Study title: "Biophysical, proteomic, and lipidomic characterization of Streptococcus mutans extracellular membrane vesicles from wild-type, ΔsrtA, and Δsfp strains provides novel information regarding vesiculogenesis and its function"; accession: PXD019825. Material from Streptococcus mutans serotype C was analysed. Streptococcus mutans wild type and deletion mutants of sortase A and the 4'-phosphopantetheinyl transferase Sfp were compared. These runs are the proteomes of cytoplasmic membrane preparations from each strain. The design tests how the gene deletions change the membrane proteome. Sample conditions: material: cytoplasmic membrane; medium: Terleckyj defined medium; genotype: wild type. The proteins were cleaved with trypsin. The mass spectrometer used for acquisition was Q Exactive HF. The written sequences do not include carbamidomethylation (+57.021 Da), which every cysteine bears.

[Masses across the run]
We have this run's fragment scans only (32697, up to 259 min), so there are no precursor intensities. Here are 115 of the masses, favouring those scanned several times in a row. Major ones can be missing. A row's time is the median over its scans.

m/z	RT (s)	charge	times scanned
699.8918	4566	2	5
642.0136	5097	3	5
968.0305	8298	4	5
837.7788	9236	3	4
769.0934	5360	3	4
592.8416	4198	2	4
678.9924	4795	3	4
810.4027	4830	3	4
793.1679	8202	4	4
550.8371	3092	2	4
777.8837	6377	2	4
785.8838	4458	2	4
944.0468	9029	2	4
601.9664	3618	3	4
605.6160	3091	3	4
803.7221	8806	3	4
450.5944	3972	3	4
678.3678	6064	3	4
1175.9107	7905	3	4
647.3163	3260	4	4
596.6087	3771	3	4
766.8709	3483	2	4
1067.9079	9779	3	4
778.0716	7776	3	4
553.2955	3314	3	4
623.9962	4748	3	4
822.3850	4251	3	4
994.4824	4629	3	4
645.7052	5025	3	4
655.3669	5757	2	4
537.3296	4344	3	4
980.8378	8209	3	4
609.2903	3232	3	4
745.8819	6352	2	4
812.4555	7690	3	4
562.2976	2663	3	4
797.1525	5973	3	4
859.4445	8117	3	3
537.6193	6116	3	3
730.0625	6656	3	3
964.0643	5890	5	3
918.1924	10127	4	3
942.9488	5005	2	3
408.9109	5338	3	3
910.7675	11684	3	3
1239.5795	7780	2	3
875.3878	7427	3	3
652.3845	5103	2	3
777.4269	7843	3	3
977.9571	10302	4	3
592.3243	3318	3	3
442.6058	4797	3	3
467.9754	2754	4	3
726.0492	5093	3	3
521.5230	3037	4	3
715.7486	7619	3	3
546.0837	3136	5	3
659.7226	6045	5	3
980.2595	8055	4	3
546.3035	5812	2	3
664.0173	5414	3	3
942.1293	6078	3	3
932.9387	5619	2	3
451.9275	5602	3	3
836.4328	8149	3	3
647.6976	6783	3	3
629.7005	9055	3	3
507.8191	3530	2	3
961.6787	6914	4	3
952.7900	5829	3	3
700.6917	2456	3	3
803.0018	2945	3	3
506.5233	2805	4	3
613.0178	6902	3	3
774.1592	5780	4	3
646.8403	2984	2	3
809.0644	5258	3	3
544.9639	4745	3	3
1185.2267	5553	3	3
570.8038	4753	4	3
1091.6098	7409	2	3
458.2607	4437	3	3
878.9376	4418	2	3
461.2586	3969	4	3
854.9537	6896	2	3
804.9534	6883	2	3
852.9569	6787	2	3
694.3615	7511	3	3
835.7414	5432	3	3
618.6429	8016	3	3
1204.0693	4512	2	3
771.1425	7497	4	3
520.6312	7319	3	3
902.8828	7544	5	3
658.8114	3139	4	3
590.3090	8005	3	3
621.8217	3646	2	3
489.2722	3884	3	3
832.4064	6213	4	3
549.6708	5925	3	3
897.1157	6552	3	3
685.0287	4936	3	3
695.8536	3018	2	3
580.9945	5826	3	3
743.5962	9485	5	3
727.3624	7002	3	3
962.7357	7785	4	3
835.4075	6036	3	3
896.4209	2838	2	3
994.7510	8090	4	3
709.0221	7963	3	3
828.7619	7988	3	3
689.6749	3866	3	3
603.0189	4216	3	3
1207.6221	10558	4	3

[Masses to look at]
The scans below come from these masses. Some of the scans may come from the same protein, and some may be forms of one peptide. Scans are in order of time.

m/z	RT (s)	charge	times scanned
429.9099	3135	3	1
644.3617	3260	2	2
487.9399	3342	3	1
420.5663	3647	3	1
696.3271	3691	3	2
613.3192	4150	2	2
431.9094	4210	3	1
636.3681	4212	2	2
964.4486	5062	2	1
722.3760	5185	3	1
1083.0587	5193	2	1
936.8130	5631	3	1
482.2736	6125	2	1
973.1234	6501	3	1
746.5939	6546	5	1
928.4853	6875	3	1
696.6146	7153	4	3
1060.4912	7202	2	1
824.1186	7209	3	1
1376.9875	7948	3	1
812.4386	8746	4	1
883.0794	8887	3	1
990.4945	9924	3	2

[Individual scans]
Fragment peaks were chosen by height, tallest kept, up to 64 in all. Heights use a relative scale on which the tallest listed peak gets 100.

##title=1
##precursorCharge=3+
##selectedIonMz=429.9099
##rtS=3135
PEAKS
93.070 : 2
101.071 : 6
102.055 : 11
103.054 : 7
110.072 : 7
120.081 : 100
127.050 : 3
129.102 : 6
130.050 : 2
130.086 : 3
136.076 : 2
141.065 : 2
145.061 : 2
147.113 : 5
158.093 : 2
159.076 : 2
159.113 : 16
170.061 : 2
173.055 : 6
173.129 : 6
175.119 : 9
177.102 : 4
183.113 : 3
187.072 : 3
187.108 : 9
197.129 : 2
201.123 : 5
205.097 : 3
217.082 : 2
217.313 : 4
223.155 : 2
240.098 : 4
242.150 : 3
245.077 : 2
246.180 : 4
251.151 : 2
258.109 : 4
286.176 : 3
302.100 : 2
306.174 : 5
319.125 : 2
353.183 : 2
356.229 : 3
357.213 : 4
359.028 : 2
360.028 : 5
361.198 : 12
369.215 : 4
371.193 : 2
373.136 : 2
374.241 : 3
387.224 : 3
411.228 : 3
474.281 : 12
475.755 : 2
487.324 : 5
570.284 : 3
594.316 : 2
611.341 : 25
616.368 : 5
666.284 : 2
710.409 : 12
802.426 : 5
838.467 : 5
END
Hits: {"SVVTVGEEIQVK": 0.99}
Peak labels: {"101.071": "imm Q", "102.055": "imm E", "129.102": "y1-H2O", "130.086": "y1-NH3", "147.113": "y1", "159.113": "a2", "187.108": "b2", "246.180": "y2", "286.176": "b3", "356.229": "y3-H2O", "357.213": "y3-NH3", "369.215": "b4-H2O", "374.241": "y3", "387.224": "b4", "487.324": "y4", "616.368": "y5", "802.426": "y7"}
Probable co-eluting peptide: FGDEQVHIWR (3+, m/z 429.55): y1 175.119, b2 205.097, y2 361.198, y3 474.281, y4 611.341, y5 710.409, y6 838.467

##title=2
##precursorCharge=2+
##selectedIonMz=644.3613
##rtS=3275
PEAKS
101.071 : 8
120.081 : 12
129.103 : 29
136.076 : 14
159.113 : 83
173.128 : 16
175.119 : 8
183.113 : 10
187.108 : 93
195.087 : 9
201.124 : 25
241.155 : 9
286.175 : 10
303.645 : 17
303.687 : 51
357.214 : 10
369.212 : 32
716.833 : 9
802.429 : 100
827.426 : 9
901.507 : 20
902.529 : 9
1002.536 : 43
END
Same neutral mass as scan 1, at another charge, but 2 min later. Shared peaks include scan 1's b2, b3 and y7.
Hits: {"SVVTVGEEIQVK": 0.90}
Peak labels: {"101.071": "imm Q", "129.103": "y1-H2O", "159.113": "a2", "173.128": "int VT-CO", "183.113": "int VT-H2O", "187.108": "b2", "201.124": "int VT", "286.175": "b3", "357.214": "y3-NH3", "369.212": "b4-H2O", "802.429": "y7", "1002.536": "y9"}

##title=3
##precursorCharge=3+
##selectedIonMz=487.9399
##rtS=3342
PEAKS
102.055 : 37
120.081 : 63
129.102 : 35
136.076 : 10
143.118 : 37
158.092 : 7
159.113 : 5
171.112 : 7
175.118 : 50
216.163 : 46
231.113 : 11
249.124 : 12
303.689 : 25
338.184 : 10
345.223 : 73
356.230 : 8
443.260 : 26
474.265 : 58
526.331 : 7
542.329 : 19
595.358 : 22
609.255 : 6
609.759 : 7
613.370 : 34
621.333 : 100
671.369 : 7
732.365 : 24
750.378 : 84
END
Hits: {"AVKGGLSVEFEGLR": 0.99}
Peak labels: {"102.055": "imm E", "120.081": "imm F", "143.118": "a2", "158.092": "y1-NH3", "171.112": "b2", "175.118": "y1", "345.223": "y3", "356.230": "b4", "474.265": "y4", "526.331": "b6", "595.358": "b7-H2O", "613.370": "b7", "621.333": "y5", "732.365": "y6-H2O", "750.378": "y6"}

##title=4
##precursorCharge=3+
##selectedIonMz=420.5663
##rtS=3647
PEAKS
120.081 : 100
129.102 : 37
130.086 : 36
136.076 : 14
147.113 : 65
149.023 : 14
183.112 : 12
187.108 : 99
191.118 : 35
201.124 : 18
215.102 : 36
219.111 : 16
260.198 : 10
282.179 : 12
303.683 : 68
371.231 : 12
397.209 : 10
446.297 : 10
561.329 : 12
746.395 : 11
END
Hits: {"DVLSVGQDVTVK": 0.90}
Peak labels: {"129.102": "y1-H2O", "130.086": "y1-NH3", "147.113": "y1", "183.112": "int LS-H2O", "187.108": "a2", "201.124": "int LS", "215.102": "b2", "397.209": "b4-H2O", "446.297": "y4", "561.329": "y5", "746.395": "y7"}

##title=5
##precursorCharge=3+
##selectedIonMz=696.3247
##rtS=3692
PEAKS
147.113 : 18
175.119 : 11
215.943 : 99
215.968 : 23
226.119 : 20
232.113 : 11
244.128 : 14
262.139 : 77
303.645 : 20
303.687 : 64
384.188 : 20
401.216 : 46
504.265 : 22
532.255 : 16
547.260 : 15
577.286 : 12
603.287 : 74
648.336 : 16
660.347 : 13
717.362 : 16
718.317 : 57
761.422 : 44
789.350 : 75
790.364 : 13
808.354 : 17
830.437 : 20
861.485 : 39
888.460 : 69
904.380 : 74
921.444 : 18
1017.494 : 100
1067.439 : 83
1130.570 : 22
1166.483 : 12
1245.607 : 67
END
Hits: {"IAKGDYICVYDADAMPER": 0.99}
Peak labels: {"175.119": "y1", "384.188": "y3-NH3", "401.216": "y3", "532.255": "y4", "603.287": "y5", "648.336": "b6", "718.317": "y6", "761.422": "b7", "789.350": "y7", "904.380": "y8", "921.444": "b8", "1067.439": "y9"}

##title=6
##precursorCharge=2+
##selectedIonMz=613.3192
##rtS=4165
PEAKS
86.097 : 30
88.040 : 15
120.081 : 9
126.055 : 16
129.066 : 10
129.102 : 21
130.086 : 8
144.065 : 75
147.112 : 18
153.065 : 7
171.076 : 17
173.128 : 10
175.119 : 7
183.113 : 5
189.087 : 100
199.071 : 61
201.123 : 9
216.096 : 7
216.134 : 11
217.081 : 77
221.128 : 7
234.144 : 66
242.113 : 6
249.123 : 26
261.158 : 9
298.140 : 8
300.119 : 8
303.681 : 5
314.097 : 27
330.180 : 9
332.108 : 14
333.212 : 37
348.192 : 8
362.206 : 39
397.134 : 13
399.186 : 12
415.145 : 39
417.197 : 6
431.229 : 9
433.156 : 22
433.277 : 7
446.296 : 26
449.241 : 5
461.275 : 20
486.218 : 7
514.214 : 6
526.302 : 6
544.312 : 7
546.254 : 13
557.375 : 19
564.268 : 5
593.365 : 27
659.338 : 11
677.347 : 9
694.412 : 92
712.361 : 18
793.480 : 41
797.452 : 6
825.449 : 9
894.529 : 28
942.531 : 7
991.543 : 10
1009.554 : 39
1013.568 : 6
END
Hits: {"DTDTVTFLVSK": 0.99}
Peak labels: {"86.097": "imm L/I", "88.040": "a1", "120.081": "imm F", "129.102": "y1-H2O", "130.086": "y1-NH3", "147.112": "y1", "173.128": "int TV-CO", "183.113": "int TV-H2O", "189.087": "a2", "199.071": "b2-H2O", "201.123": "int TV", "216.134": "y2-H2O", "217.081": "b2", "221.128": "int TF-CO", "234.144": "y2", "249.123": "int TF", "261.158": "int FL", "314.097": "b3-H2O", "330.180": "int VTF-H2O", "332.108": "b3", "333.212": "y3", "348.192": "int VTF", "362.206": "int TFL", "415.145": "b4-H2O", "417.197": "int TDTV", "433.156": "b4", "446.296": "y4", "449.241": "int TVTF", "461.275": "int VTFL", "514.214": "b5-H2O", "593.365": "y5", "694.412": "y6", "793.480": "y7", "894.529": "y8", "991.543": "y9-H2O", "1009.554": "y9"}

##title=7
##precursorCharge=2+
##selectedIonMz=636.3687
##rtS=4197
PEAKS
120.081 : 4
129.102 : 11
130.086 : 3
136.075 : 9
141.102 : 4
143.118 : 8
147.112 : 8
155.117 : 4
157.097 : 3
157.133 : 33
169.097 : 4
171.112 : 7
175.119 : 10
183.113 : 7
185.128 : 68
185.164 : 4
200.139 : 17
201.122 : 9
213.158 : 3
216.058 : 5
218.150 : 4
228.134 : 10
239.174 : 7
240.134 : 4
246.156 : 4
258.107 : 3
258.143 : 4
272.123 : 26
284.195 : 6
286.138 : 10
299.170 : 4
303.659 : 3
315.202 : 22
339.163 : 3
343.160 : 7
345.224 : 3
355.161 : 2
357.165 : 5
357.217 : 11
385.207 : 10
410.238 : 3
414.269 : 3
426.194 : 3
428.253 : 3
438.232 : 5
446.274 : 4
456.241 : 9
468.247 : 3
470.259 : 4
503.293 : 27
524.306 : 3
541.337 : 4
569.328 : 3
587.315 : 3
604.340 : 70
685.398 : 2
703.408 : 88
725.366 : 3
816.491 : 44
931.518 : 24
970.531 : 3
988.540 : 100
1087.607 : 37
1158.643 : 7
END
Hits: {"LAVGDIVTGTVAR": 0.99}
Peak labels: {"129.102": "int VG-CO", "143.118": "int AV-CO", "157.097": "int VG", "157.133": "a2", "171.112": "int AV", "175.119": "y1", "183.113": "int VT-H2O", "185.128": "b2", "185.164": "int IV-CO", "201.122": "int VT", "213.158": "int IV", "228.134": "int AVG", "240.134": "int VTG-H2O", "246.156": "y2", "258.143": "int VTG", "272.123": "int VGD", "284.195": "b3", "286.138": "int GDI", "343.160": "int AVGD", "345.224": "y3", "385.207": "int VGDI", "428.253": "a5", "438.232": "b5-H2O", "446.274": "y4", "456.241": "b5", "503.293": "y5", "541.337": "a6", "569.328": "b6", "587.315": "y6-NH3", "604.340": "y6", "685.398": "y7-H2O", "703.408": "y7", "816.491": "y8", "931.518": "y9", "970.531": "y10-H2O", "988.540": "y10", "1087.607": "y11", "1158.643": "y12"}

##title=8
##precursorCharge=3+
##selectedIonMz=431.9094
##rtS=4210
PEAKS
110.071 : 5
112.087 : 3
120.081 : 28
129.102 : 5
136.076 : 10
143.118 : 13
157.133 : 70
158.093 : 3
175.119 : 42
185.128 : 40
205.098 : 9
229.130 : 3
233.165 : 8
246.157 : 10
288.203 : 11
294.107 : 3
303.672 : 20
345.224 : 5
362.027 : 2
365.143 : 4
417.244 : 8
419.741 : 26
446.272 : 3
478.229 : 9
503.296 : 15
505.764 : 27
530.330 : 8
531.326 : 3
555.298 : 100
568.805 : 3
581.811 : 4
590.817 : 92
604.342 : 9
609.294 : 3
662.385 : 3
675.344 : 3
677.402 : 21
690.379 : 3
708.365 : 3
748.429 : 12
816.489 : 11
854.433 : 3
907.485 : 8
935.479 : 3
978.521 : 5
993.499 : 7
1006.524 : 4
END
Against scan 7, the neutral mass is about 21.98 Da heavier. The peaks in common include scan 7's b2, y1, y2, y3, y4, y5, y6 and y8. Shifted by that mass: that scan's b5 to 478.229.
Hits: {"LAVGDIVTGTVAR + a sodium ion in place of a proton (+21.982 Da) (site open)": 0.90}
Peak labels: {"112.087": "imm R-NH3", "157.133": "a2", "158.093": "y1-NH3", "175.119": "y1", "185.128": "b2", "229.130": "y2-NH3", "246.157": "y2", "294.107": "int VGD[Cation:Na]", "345.224": "y3", "365.143": "int AVGD[Cation:Na]", "446.272": "y4", "478.229": "b5", "503.296": "y5", "505.764": "y10 2+", "555.298": "y11 2+", "581.811": "y12-H2O 2+", "590.817": "y12 2+", "604.342": "y6", "662.385": "a7", "690.379": "b7", "816.489": "y8", "993.499": "y10-NH3"}

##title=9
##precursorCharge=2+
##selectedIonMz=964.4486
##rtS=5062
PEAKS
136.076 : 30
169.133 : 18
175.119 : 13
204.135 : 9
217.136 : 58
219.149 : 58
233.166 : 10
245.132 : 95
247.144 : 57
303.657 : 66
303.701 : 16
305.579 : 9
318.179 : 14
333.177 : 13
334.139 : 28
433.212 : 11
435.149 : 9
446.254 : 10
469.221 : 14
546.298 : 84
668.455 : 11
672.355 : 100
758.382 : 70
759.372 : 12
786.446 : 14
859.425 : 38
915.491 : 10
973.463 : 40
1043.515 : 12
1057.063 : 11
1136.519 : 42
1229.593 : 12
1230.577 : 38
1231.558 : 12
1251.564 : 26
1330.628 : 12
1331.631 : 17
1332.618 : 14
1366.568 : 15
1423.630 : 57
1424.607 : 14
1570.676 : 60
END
Hits: {"IMIFGDDYNTPDGTNVR": 0.99}
Peak labels: {"136.076": "imm Y", "175.119": "y1", "217.136": "a2", "245.132": "b2", "318.179": "int IFG", "435.149": "int FGDD", "546.298": "y5", "758.382": "y7", "859.425": "y8", "973.463": "y9", "1136.519": "y10", "1251.564": "y11", "1366.568": "y12", "1423.630": "y13", "1570.676": "y14"}

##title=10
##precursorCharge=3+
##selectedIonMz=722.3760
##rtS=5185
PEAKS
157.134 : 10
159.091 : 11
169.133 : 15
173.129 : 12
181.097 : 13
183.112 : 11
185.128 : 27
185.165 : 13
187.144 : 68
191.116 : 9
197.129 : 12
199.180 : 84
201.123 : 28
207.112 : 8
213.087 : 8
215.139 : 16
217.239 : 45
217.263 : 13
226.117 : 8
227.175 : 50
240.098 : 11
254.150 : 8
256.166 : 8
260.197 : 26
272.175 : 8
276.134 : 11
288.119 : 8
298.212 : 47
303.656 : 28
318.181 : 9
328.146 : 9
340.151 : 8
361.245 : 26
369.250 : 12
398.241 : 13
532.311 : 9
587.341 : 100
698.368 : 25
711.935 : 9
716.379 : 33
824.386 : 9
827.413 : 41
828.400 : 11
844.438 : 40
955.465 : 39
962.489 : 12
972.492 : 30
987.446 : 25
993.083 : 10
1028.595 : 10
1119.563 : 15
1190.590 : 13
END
Hits: {"LIALAYNSEAFQQEPETLK": 0.99}
Peak labels: {"157.134": "int IA-CO", "185.128": "int IA", "187.144": "int TL-CO", "197.129": "int TL-H2O", "199.180": "a2", "215.139": "int TL", "227.175": "b2", "256.166": "int ALA", "260.197": "y2", "276.134": "int FQ", "288.119": "int SEA", "298.212": "b3", "361.245": "y3", "369.250": "int IALA", "587.341": "y5", "698.368": "y6-H2O", "716.379": "y6", "827.413": "y7-NH3", "844.438": "y7", "955.465": "y8-NH3", "972.492": "y8", "1119.563": "y9", "1190.590": "y10"}

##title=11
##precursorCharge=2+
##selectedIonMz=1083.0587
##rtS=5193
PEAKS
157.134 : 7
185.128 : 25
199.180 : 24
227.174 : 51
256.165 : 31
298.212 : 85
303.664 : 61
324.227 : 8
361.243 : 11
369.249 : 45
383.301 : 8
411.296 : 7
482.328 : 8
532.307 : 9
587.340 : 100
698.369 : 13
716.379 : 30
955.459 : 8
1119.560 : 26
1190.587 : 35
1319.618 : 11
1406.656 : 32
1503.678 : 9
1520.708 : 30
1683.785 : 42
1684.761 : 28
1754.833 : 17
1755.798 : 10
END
The same neutral mass as scan 10, at another charge and at about the same time. Shared peaks include scan 10's b2, b3, y3, y5, y6, y9 and y10.
Hits: {"LIALAYNSEAFQQEPETLK": 0.99}
Peak labels: {"157.134": "int IA-CO", "185.128": "int IA", "199.180": "a2", "227.174": "b2", "256.165": "int ALA", "298.212": "b3", "361.243": "y3", "369.249": "int IALA", "383.301": "a4", "411.296": "b4", "482.328": "b5", "587.340": "y5", "698.369": "y6-H2O", "716.379": "y6", "955.459": "y8-NH3", "1119.560": "y9", "1190.587": "y10", "1319.618": "y11", "1406.656": "y12", "1503.678": "y13-NH3", "1520.708": "y13", "1683.785": "y14", "1754.833": "y15"}

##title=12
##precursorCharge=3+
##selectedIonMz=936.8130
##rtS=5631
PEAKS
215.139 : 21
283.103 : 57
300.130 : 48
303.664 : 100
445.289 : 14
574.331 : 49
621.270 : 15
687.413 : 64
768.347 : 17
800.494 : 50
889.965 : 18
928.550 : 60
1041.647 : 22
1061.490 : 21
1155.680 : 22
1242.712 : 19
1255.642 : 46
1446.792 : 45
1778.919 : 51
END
Hits: {"QGNPSTAFNLGSSTGFSNLQILEAARK": 0.90}
Peak labels: {"283.103": "b3-NH3", "300.130": "b3", "445.289": "y4", "574.331": "y5", "687.413": "y6", "800.494": "y7", "889.965": "y17 2+", "928.550": "y8", "1041.647": "y9", "1155.680": "y10", "1242.712": "y11", "1446.792": "y13", "1778.919": "y17"}

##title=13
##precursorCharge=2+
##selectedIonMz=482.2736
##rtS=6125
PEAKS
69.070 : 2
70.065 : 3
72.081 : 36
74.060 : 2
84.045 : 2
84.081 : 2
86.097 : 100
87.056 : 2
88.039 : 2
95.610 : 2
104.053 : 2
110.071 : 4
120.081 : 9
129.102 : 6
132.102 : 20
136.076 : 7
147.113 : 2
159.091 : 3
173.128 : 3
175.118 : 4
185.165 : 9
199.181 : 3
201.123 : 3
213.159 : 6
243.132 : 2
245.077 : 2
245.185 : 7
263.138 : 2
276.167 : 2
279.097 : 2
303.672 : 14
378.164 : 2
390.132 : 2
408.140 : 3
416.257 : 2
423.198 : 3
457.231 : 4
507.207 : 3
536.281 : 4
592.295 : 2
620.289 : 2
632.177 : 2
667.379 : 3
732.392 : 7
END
Hits: {"VIEDYVLI": 0.95}
Peak labels: {"72.081": "imm V", "84.045": "imm E-H2O", "86.097": "imm L/I", "88.039": "imm D", "132.102": "y1", "136.076": "imm Y", "185.165": "a2", "213.159": "b2", "243.132": "int IE", "245.077": "int ED", "245.185": "y2", "263.138": "int YV", "279.097": "int DY", "378.164": "int DYV", "408.140": "int EDY", "457.231": "b4", "507.207": "int EDYV", "592.295": "a5", "620.289": "b5"}

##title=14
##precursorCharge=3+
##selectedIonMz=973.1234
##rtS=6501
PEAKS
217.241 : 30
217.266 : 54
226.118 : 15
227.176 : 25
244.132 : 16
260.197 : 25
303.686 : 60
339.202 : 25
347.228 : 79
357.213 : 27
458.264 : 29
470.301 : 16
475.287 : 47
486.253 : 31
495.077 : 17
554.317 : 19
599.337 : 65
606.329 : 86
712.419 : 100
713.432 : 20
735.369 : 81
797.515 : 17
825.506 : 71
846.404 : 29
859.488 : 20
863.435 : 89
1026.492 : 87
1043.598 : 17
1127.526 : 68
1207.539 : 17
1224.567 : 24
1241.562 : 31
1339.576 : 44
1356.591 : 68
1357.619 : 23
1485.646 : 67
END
Hits: {"DKLEIILFADNCEDNTYQEMQSIK": 0.99}
Peak labels: {"226.118": "b2-H2O", "227.176": "int II", "244.132": "b2", "260.197": "y2", "339.202": "b3-H2O", "347.228": "y3", "357.213": "b3", "458.264": "y4-NH3", "475.287": "y4", "486.253": "b4", "599.337": "b5", "606.329": "y5", "712.419": "b6", "735.369": "y6", "797.515": "a7", "825.506": "b7", "846.404": "y7-NH3", "863.435": "y7", "1026.492": "y8", "1043.598": "b9", "1127.526": "y9", "1207.539": "y20-H2O 2+", "1224.567": "y10-NH3", "1241.562": "y10", "1339.576": "y11-NH3", "1356.591": "y11", "1485.646": "y12"}

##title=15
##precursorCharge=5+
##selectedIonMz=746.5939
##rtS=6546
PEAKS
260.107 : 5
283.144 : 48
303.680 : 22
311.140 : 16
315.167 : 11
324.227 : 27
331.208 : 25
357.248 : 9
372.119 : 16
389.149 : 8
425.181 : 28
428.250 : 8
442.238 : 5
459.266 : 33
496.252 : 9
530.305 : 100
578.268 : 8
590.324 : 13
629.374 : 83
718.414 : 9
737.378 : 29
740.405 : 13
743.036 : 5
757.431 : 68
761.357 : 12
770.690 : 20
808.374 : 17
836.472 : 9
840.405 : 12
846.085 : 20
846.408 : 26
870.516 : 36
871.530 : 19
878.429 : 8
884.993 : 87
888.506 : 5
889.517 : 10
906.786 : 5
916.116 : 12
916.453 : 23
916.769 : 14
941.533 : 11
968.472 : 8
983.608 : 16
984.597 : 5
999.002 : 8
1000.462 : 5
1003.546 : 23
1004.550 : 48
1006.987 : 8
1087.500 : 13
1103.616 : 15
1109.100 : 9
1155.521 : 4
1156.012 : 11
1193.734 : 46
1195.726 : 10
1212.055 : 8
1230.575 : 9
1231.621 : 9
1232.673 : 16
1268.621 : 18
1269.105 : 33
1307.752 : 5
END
Hits: {"YFNVAGAKPDGSIGEDHSPETHLLPIILQVAQGVR": 0.90}
Peak labels: {"283.144": "a2", "311.140": "b2", "315.167": "int GSIG", "324.227": "int LLP", "331.208": "y3", "425.181": "b3", "442.238": "y4-NH3", "459.266": "y4", "530.305": "y5", "578.268": "b5-NH3", "629.374": "y6", "740.405": "y7-NH3", "757.431": "y7", "770.690": "b22 3+", "808.374": "b23 3+", "846.085": "b24 3+", "870.516": "y8", "878.429": "b25 3+", "916.116": "b26 3+", "916.453": "b26 3+ isotope", "983.608": "y9", "1103.616": "y20-NH3 2+", "1155.521": "b22 2+", "1193.734": "y11", "1212.055": "b23 2+", "1268.621": "b24 2+"}

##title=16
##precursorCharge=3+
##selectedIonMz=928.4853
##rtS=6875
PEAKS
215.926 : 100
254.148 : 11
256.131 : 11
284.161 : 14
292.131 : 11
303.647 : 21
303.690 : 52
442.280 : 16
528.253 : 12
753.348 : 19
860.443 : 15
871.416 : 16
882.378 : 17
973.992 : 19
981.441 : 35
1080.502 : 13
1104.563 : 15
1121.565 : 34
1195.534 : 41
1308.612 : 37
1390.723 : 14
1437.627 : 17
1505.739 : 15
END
Hits: {"LTSFGAFIDLGGVDGLVHITELSHER": 0.60, "another sequence or form": 0.40}
Peak labels: {"284.161": "b3-H2O", "528.253": "y4", "753.348": "y6-NH3", "871.416": "y7", "973.992": "y18 2+", "1104.563": "b11-H2O", "1121.565": "y9", "1390.723": "y12", "1505.739": "y13"}

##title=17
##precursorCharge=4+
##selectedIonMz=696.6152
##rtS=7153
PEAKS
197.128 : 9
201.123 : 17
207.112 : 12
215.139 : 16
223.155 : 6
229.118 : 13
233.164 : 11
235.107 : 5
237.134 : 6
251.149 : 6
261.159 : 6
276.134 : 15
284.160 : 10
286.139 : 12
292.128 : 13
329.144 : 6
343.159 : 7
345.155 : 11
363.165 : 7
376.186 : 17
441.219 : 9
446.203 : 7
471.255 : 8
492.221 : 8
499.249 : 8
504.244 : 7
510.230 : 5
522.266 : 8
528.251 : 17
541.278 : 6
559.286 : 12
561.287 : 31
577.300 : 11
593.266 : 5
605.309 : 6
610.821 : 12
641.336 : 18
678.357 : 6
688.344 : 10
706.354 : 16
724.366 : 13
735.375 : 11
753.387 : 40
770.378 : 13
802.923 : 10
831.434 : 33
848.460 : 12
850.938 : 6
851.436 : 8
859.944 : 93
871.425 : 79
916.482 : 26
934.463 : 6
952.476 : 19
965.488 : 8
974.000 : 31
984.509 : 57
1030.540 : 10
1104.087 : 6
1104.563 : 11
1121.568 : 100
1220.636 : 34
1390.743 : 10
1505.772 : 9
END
Hits: {"LTSFGAFIDLGGVDGLVHITELSHER": 0.99}
Peak labels: {"197.128": "b2-H2O", "201.123": "int LS", "207.112": "int SF-CO", "215.139": "b2", "223.155": "int HI-CO", "229.118": "int ID", "233.164": "int FI-CO", "235.107": "int SF", "237.134": "int VH", "251.149": "int HI", "261.159": "int FI", "276.134": "int FGA", "284.160": "b3-H2O", "286.139": "int DLG", "292.128": "int SFG", "329.144": "int GGVD", "343.159": "int DLGG", "363.165": "int SFGA", "376.186": "int FID", "441.219": "y3", "528.251": "y4", "559.286": "b6-H2O", "561.287": "y9 2+", "577.300": "b6", "610.821": "y10 2+", "641.336": "y5", "706.354": "b7-H2O", "724.366": "b7", "753.387": "y13 2+", "770.378": "y6", "802.923": "y14 2+", "831.434": "y15 2+", "850.938": "y16-H2O 2+", "851.436": "y16-NH3 2+", "859.944": "y16 2+", "871.425": "y7", "916.482": "y17 2+", "934.463": "b9-H2O", "952.476": "b9", "965.488": "y18-NH3 2+", "974.000": "y18 2+", "984.509": "y8", "1030.540": "y19 2+", "1104.563": "b11-H2O", "1121.568": "y9", "1220.636": "y10", "1390.743": "y12", "1505.772": "y13"}

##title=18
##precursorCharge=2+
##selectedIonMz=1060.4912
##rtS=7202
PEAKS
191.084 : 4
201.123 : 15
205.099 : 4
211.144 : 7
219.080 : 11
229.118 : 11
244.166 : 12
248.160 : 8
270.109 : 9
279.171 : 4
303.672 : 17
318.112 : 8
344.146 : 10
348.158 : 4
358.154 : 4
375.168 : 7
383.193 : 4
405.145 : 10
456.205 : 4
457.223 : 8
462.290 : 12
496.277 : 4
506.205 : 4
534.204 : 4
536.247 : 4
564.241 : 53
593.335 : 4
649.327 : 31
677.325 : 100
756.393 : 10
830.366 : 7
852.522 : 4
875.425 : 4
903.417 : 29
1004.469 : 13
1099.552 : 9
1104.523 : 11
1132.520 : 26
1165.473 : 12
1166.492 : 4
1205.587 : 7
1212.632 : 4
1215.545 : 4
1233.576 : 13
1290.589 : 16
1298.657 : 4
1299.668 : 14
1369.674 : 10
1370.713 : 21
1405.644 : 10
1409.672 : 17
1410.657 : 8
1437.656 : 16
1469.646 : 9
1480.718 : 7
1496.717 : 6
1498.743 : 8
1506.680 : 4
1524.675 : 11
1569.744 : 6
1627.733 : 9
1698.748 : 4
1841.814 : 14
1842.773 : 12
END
Hits: {"RDYELPETQTGFSMADLF": 0.99}
Peak labels: {"191.084": "int SM-CO", "201.123": "int DL-CO", "205.099": "int GF", "211.144": "int LP", "219.080": "int SM", "229.118": "int DL", "279.171": "y2", "318.112": "int MAD", "405.145": "int SMAD", "456.205": "int PETQ", "536.247": "a4", "564.241": "b4", "649.327": "a5", "677.325": "b5", "830.366": "y7", "875.425": "a7", "903.417": "b7", "1004.469": "b8", "1104.523": "a9", "1132.520": "b9", "1215.545": "b10-H2O", "1233.576": "b10", "1290.589": "b11", "1409.672": "a12", "1437.656": "b12", "1506.680": "b13-H2O", "1524.675": "b13", "1841.814": "b16"}

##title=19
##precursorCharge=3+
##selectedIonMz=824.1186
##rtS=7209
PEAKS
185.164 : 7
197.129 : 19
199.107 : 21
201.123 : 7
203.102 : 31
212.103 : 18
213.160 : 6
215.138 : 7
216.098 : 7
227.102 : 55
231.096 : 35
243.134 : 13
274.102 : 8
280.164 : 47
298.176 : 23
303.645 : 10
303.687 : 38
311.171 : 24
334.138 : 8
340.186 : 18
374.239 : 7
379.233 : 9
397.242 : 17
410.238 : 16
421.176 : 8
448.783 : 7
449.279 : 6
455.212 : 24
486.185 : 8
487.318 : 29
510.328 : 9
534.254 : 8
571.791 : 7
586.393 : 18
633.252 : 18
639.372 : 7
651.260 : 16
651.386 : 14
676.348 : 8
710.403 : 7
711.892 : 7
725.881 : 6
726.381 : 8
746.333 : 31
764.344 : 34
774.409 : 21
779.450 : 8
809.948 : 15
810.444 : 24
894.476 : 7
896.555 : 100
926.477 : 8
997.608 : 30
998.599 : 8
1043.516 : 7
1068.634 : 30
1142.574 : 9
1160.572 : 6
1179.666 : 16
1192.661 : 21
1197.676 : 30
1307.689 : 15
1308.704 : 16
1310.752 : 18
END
Hits: {"TESGEFIPVTVIEATPNVVLQVK": 0.99}
Peak labels: {"185.164": "int VI-CO", "197.129": "int PV", "199.107": "int TP", "201.123": "int VT", "203.102": "a2", "212.103": "int PN", "213.160": "int VI", "215.138": "int IE-CO", "231.096": "b2", "243.134": "int IE", "274.102": "int ESG", "280.164": "int PVT-H2O", "298.176": "int PVT", "311.171": "int PNV", "334.138": "int GEF", "374.239": "y3", "397.242": "int PVTV", "410.238": "int PNVV", "448.783": "y8 2+", "486.185": "b5-H2O", "487.318": "y4", "510.328": "int PVTVI", "586.393": "y5", "633.252": "b6-H2O", "639.372": "int PVTVIE", "651.260": "b6", "746.333": "b7-H2O", "764.344": "b7", "896.555": "y8", "997.608": "y9", "1043.516": "b10-H2O", "1068.634": "y10", "1142.574": "b11-H2O", "1160.572": "b11", "1179.666": "y11-H2O", "1197.676": "y11", "1310.752": "y12"}

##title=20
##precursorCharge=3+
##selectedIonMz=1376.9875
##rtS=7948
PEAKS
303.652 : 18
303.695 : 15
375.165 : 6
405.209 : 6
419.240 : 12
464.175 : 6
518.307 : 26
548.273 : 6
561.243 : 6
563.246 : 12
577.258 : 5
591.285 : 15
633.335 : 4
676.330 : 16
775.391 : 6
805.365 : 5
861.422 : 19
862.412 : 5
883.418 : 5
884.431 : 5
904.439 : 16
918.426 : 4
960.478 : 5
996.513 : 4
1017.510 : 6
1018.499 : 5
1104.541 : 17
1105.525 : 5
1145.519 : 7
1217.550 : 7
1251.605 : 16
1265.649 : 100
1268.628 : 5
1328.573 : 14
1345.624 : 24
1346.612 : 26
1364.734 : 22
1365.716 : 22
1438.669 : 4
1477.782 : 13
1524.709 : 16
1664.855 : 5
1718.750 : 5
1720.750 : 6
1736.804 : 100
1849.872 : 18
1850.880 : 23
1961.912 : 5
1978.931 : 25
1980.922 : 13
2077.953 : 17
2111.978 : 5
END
Hits: unassigned

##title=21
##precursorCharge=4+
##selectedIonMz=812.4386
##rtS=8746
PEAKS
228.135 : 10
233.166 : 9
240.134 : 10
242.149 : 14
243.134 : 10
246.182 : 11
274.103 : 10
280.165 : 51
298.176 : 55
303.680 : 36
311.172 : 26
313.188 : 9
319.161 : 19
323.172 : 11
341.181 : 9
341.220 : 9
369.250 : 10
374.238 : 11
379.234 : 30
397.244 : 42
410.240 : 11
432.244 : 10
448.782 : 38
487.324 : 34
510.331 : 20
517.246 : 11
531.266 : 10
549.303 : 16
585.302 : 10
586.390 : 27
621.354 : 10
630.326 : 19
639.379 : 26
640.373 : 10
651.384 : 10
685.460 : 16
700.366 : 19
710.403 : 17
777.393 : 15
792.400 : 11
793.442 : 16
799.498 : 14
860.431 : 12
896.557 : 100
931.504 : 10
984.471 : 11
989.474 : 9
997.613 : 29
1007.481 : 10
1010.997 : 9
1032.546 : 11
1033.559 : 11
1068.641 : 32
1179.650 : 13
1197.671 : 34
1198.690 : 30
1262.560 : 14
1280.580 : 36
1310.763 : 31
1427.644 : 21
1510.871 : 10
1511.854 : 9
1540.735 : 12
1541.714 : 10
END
Against scan 19, the neutral mass is about 776.39 Da heavier. The peaks in common include that scan's y4, y5, y8, y8 2+, y9, y10, y11 and y12. Shifted by that mass: that scan's b2 to 1007.481 (b9 here), b6 to 1427.644 (b13 here), b7 to 1540.735 (b14 here).
Hits: {"VGMTQIFTESGEFIPVTVIEATPNVVLQVK": 0.99}
Peak labels: {"228.135": "int QV", "242.149": "int QI", "243.134": "int IE", "246.182": "y2", "274.103": "int ESG", "280.165": "int PVT-H2O", "298.176": "int PVT", "311.172": "int PNV", "313.188": "int NVV", "341.220": "int VLQ", "374.238": "y3", "397.244": "int PVTV", "410.240": "int PNVV", "448.782": "y8 2+", "487.324": "y4", "517.246": "b5", "586.390": "y5", "630.326": "b6", "651.384": "int PNVVLQ", "685.460": "y6", "777.393": "b7", "799.498": "y7", "860.431": "b8-H2O", "896.557": "y8", "989.474": "b9-H2O", "997.613": "y9", "1007.481": "b9", "1068.641": "y10", "1197.671": "y11", "1262.560": "b12-H2O", "1280.580": "b12", "1310.763": "y12", "1427.644": "b13", "1510.871": "y14", "1540.735": "b14"}

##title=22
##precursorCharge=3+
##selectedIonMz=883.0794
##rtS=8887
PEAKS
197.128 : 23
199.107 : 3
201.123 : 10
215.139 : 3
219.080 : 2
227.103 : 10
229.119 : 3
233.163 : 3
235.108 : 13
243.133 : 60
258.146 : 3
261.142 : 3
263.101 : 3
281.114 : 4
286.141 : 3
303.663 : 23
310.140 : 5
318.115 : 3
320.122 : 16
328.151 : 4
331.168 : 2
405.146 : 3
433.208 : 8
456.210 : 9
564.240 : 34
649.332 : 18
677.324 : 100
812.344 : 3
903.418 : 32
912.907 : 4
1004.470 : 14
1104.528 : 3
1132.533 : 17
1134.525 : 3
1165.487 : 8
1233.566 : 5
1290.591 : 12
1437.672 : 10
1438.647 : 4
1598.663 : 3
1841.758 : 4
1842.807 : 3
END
Against scan 18, the neutral mass is about 527.25 Da heavier. Shared peaks include that scan's b4, b5, b7, b8, b9, b10, b11 and b12.
Hits: {"RDYELPETQTGFSMADLFGDIEL": 0.90}
Peak labels: {"199.107": "int PE-CO", "201.123": "int DL-CO", "219.080": "int SM", "227.103": "int PE", "229.119": "int DL", "235.108": "int FS", "243.133": "y2-H2O", "261.142": "y2", "286.141": "int GDI", "310.140": "int PET-H2O", "320.122": "int FGD", "328.151": "int PET", "405.146": "int SMAD", "433.208": "int DLFG", "456.210": "int PETQ", "564.240": "b4", "649.332": "a5", "677.324": "b5", "903.418": "b7", "912.907": "b16-NH3 2+", "1004.470": "b8", "1104.528": "a9", "1132.533": "b9", "1233.566": "b10", "1290.591": "b11", "1437.672": "b12"}

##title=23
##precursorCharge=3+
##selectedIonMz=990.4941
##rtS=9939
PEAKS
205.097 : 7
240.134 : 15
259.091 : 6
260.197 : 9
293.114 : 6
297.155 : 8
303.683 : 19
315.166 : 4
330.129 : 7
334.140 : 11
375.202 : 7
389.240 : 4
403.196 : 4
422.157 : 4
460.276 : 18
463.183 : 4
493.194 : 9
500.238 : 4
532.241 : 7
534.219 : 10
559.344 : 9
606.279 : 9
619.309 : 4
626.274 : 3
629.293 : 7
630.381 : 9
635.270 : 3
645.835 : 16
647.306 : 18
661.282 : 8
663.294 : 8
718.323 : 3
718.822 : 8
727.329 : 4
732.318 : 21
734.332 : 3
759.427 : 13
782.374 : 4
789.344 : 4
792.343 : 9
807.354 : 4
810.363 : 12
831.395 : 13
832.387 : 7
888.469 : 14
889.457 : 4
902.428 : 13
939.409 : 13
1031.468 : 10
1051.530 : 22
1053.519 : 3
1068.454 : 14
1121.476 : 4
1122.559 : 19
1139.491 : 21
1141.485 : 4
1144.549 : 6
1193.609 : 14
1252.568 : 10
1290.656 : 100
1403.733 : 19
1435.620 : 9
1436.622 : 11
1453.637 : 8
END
Hits: {"AGVLNDALKIAKGDYICVYDADAMPER at M+1": 0.60, "NSINCEFLQELNTALDYAKENLEIK": 0.10, "another sequence or form": 0.30}
Peak labels under the best match: {"534.219": "y9 2+", "718.323": "y6", "789.344": "y7"}

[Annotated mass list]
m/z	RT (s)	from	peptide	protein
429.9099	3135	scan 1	SVVTVGEEIQVK	rpsA
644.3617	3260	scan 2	SVVTVGEEIQVK	rpsA
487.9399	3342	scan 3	AVKGGLSVEFEGLR	rpsA
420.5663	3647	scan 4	DVLSVGQDVTVK	rpsA
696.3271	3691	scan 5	IAKGDYICVYDADAMPER	Glycosyltransferase family 2 protein (A0AAX1K335)
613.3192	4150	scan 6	DTDTVTFLVSK	rpsA
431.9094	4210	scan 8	LAVGDIVTGTVAR and a sodium ion in place of a proton (+21.982 Da), position not fixed by the fragments	rpsA
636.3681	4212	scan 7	LAVGDIVTGTVAR	rpsA
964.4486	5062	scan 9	IMIFGDDYNTPDGTNVR	galE
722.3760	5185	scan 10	LIALAYNSEAFQQEPETLK	Glycosyltransferase family 2 protein (A0AAX1K335)
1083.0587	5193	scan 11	LIALAYNSEAFQQEPETLK	Glycosyltransferase family 2 protein (A0AAX1K335)
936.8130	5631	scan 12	QGNPSTAFNLGSSTGFSNLQILEAARK	galE
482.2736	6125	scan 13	VIEDYVLI	Hydrolase (Q8DVI0)
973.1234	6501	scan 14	DKLEIILFADNCEDNTYQEMQSIK	Glycosyltransferase family 2 protein (A0AAX1K335)
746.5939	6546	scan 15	YFNVAGAKPDGSIGEDHSPETHLLPIILQVAQGVR	galE
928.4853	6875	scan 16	LTSFGAFIDLGGVDGLVHITELSHER (uncertain)	rpsA, if the peptide is right
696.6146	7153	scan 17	LTSFGAFIDLGGVDGLVHITELSHER	rpsA
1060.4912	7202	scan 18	RDYELPETQTGFSMADLF	rpsA
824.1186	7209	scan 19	TESGEFIPVTVIEATPNVVLQVK	rplC
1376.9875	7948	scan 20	unknown	-
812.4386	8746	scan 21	VGMTQIFTESGEFIPVTVIEATPNVVLQVK	rplC
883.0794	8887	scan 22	RDYELPETQTGFSMADLFGDIEL	rpsA
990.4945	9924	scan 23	AGVLNDALKIAKGDYICVYDADAMPER at M+1 (uncertain)	Glycosyltransferase family 2 protein (A0AAX1K335), if the peptide is right

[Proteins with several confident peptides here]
- Scans 1, 2, 3, 4, 6, 7, 8, 17, 18 and 22: 8 peptides of 30S ribosomal protein S1 (rpsA, A0AAX1K3H4). These scans cover residues 80-90, 117-130, 191-229, 235-246, 321-332 and 377-399 of its 399 residues. Scan 16 may belong here too.
- Scans 5, 10, 11 and 14: 3 peptides of Glycosyltransferase family 2 protein (IGS65_001475, A0AAX1K335). These scans cover residues 79-102, 133-150 and 251-269 of its 436 residues. Scan 23 may belong here too.
- Scans 9, 12 and 15: 3 peptides of UDP-glucose 4-epimerase (galE, P96995). These scans cover residues 170-204, 207-223 and 244-270 of its 333 residues.
- Scans 19 and 21: 2 peptides of Large ribosomal subunit protein uL3 (rplC, Q8DS16). These scans cover residues 10-39 of its 208 residues.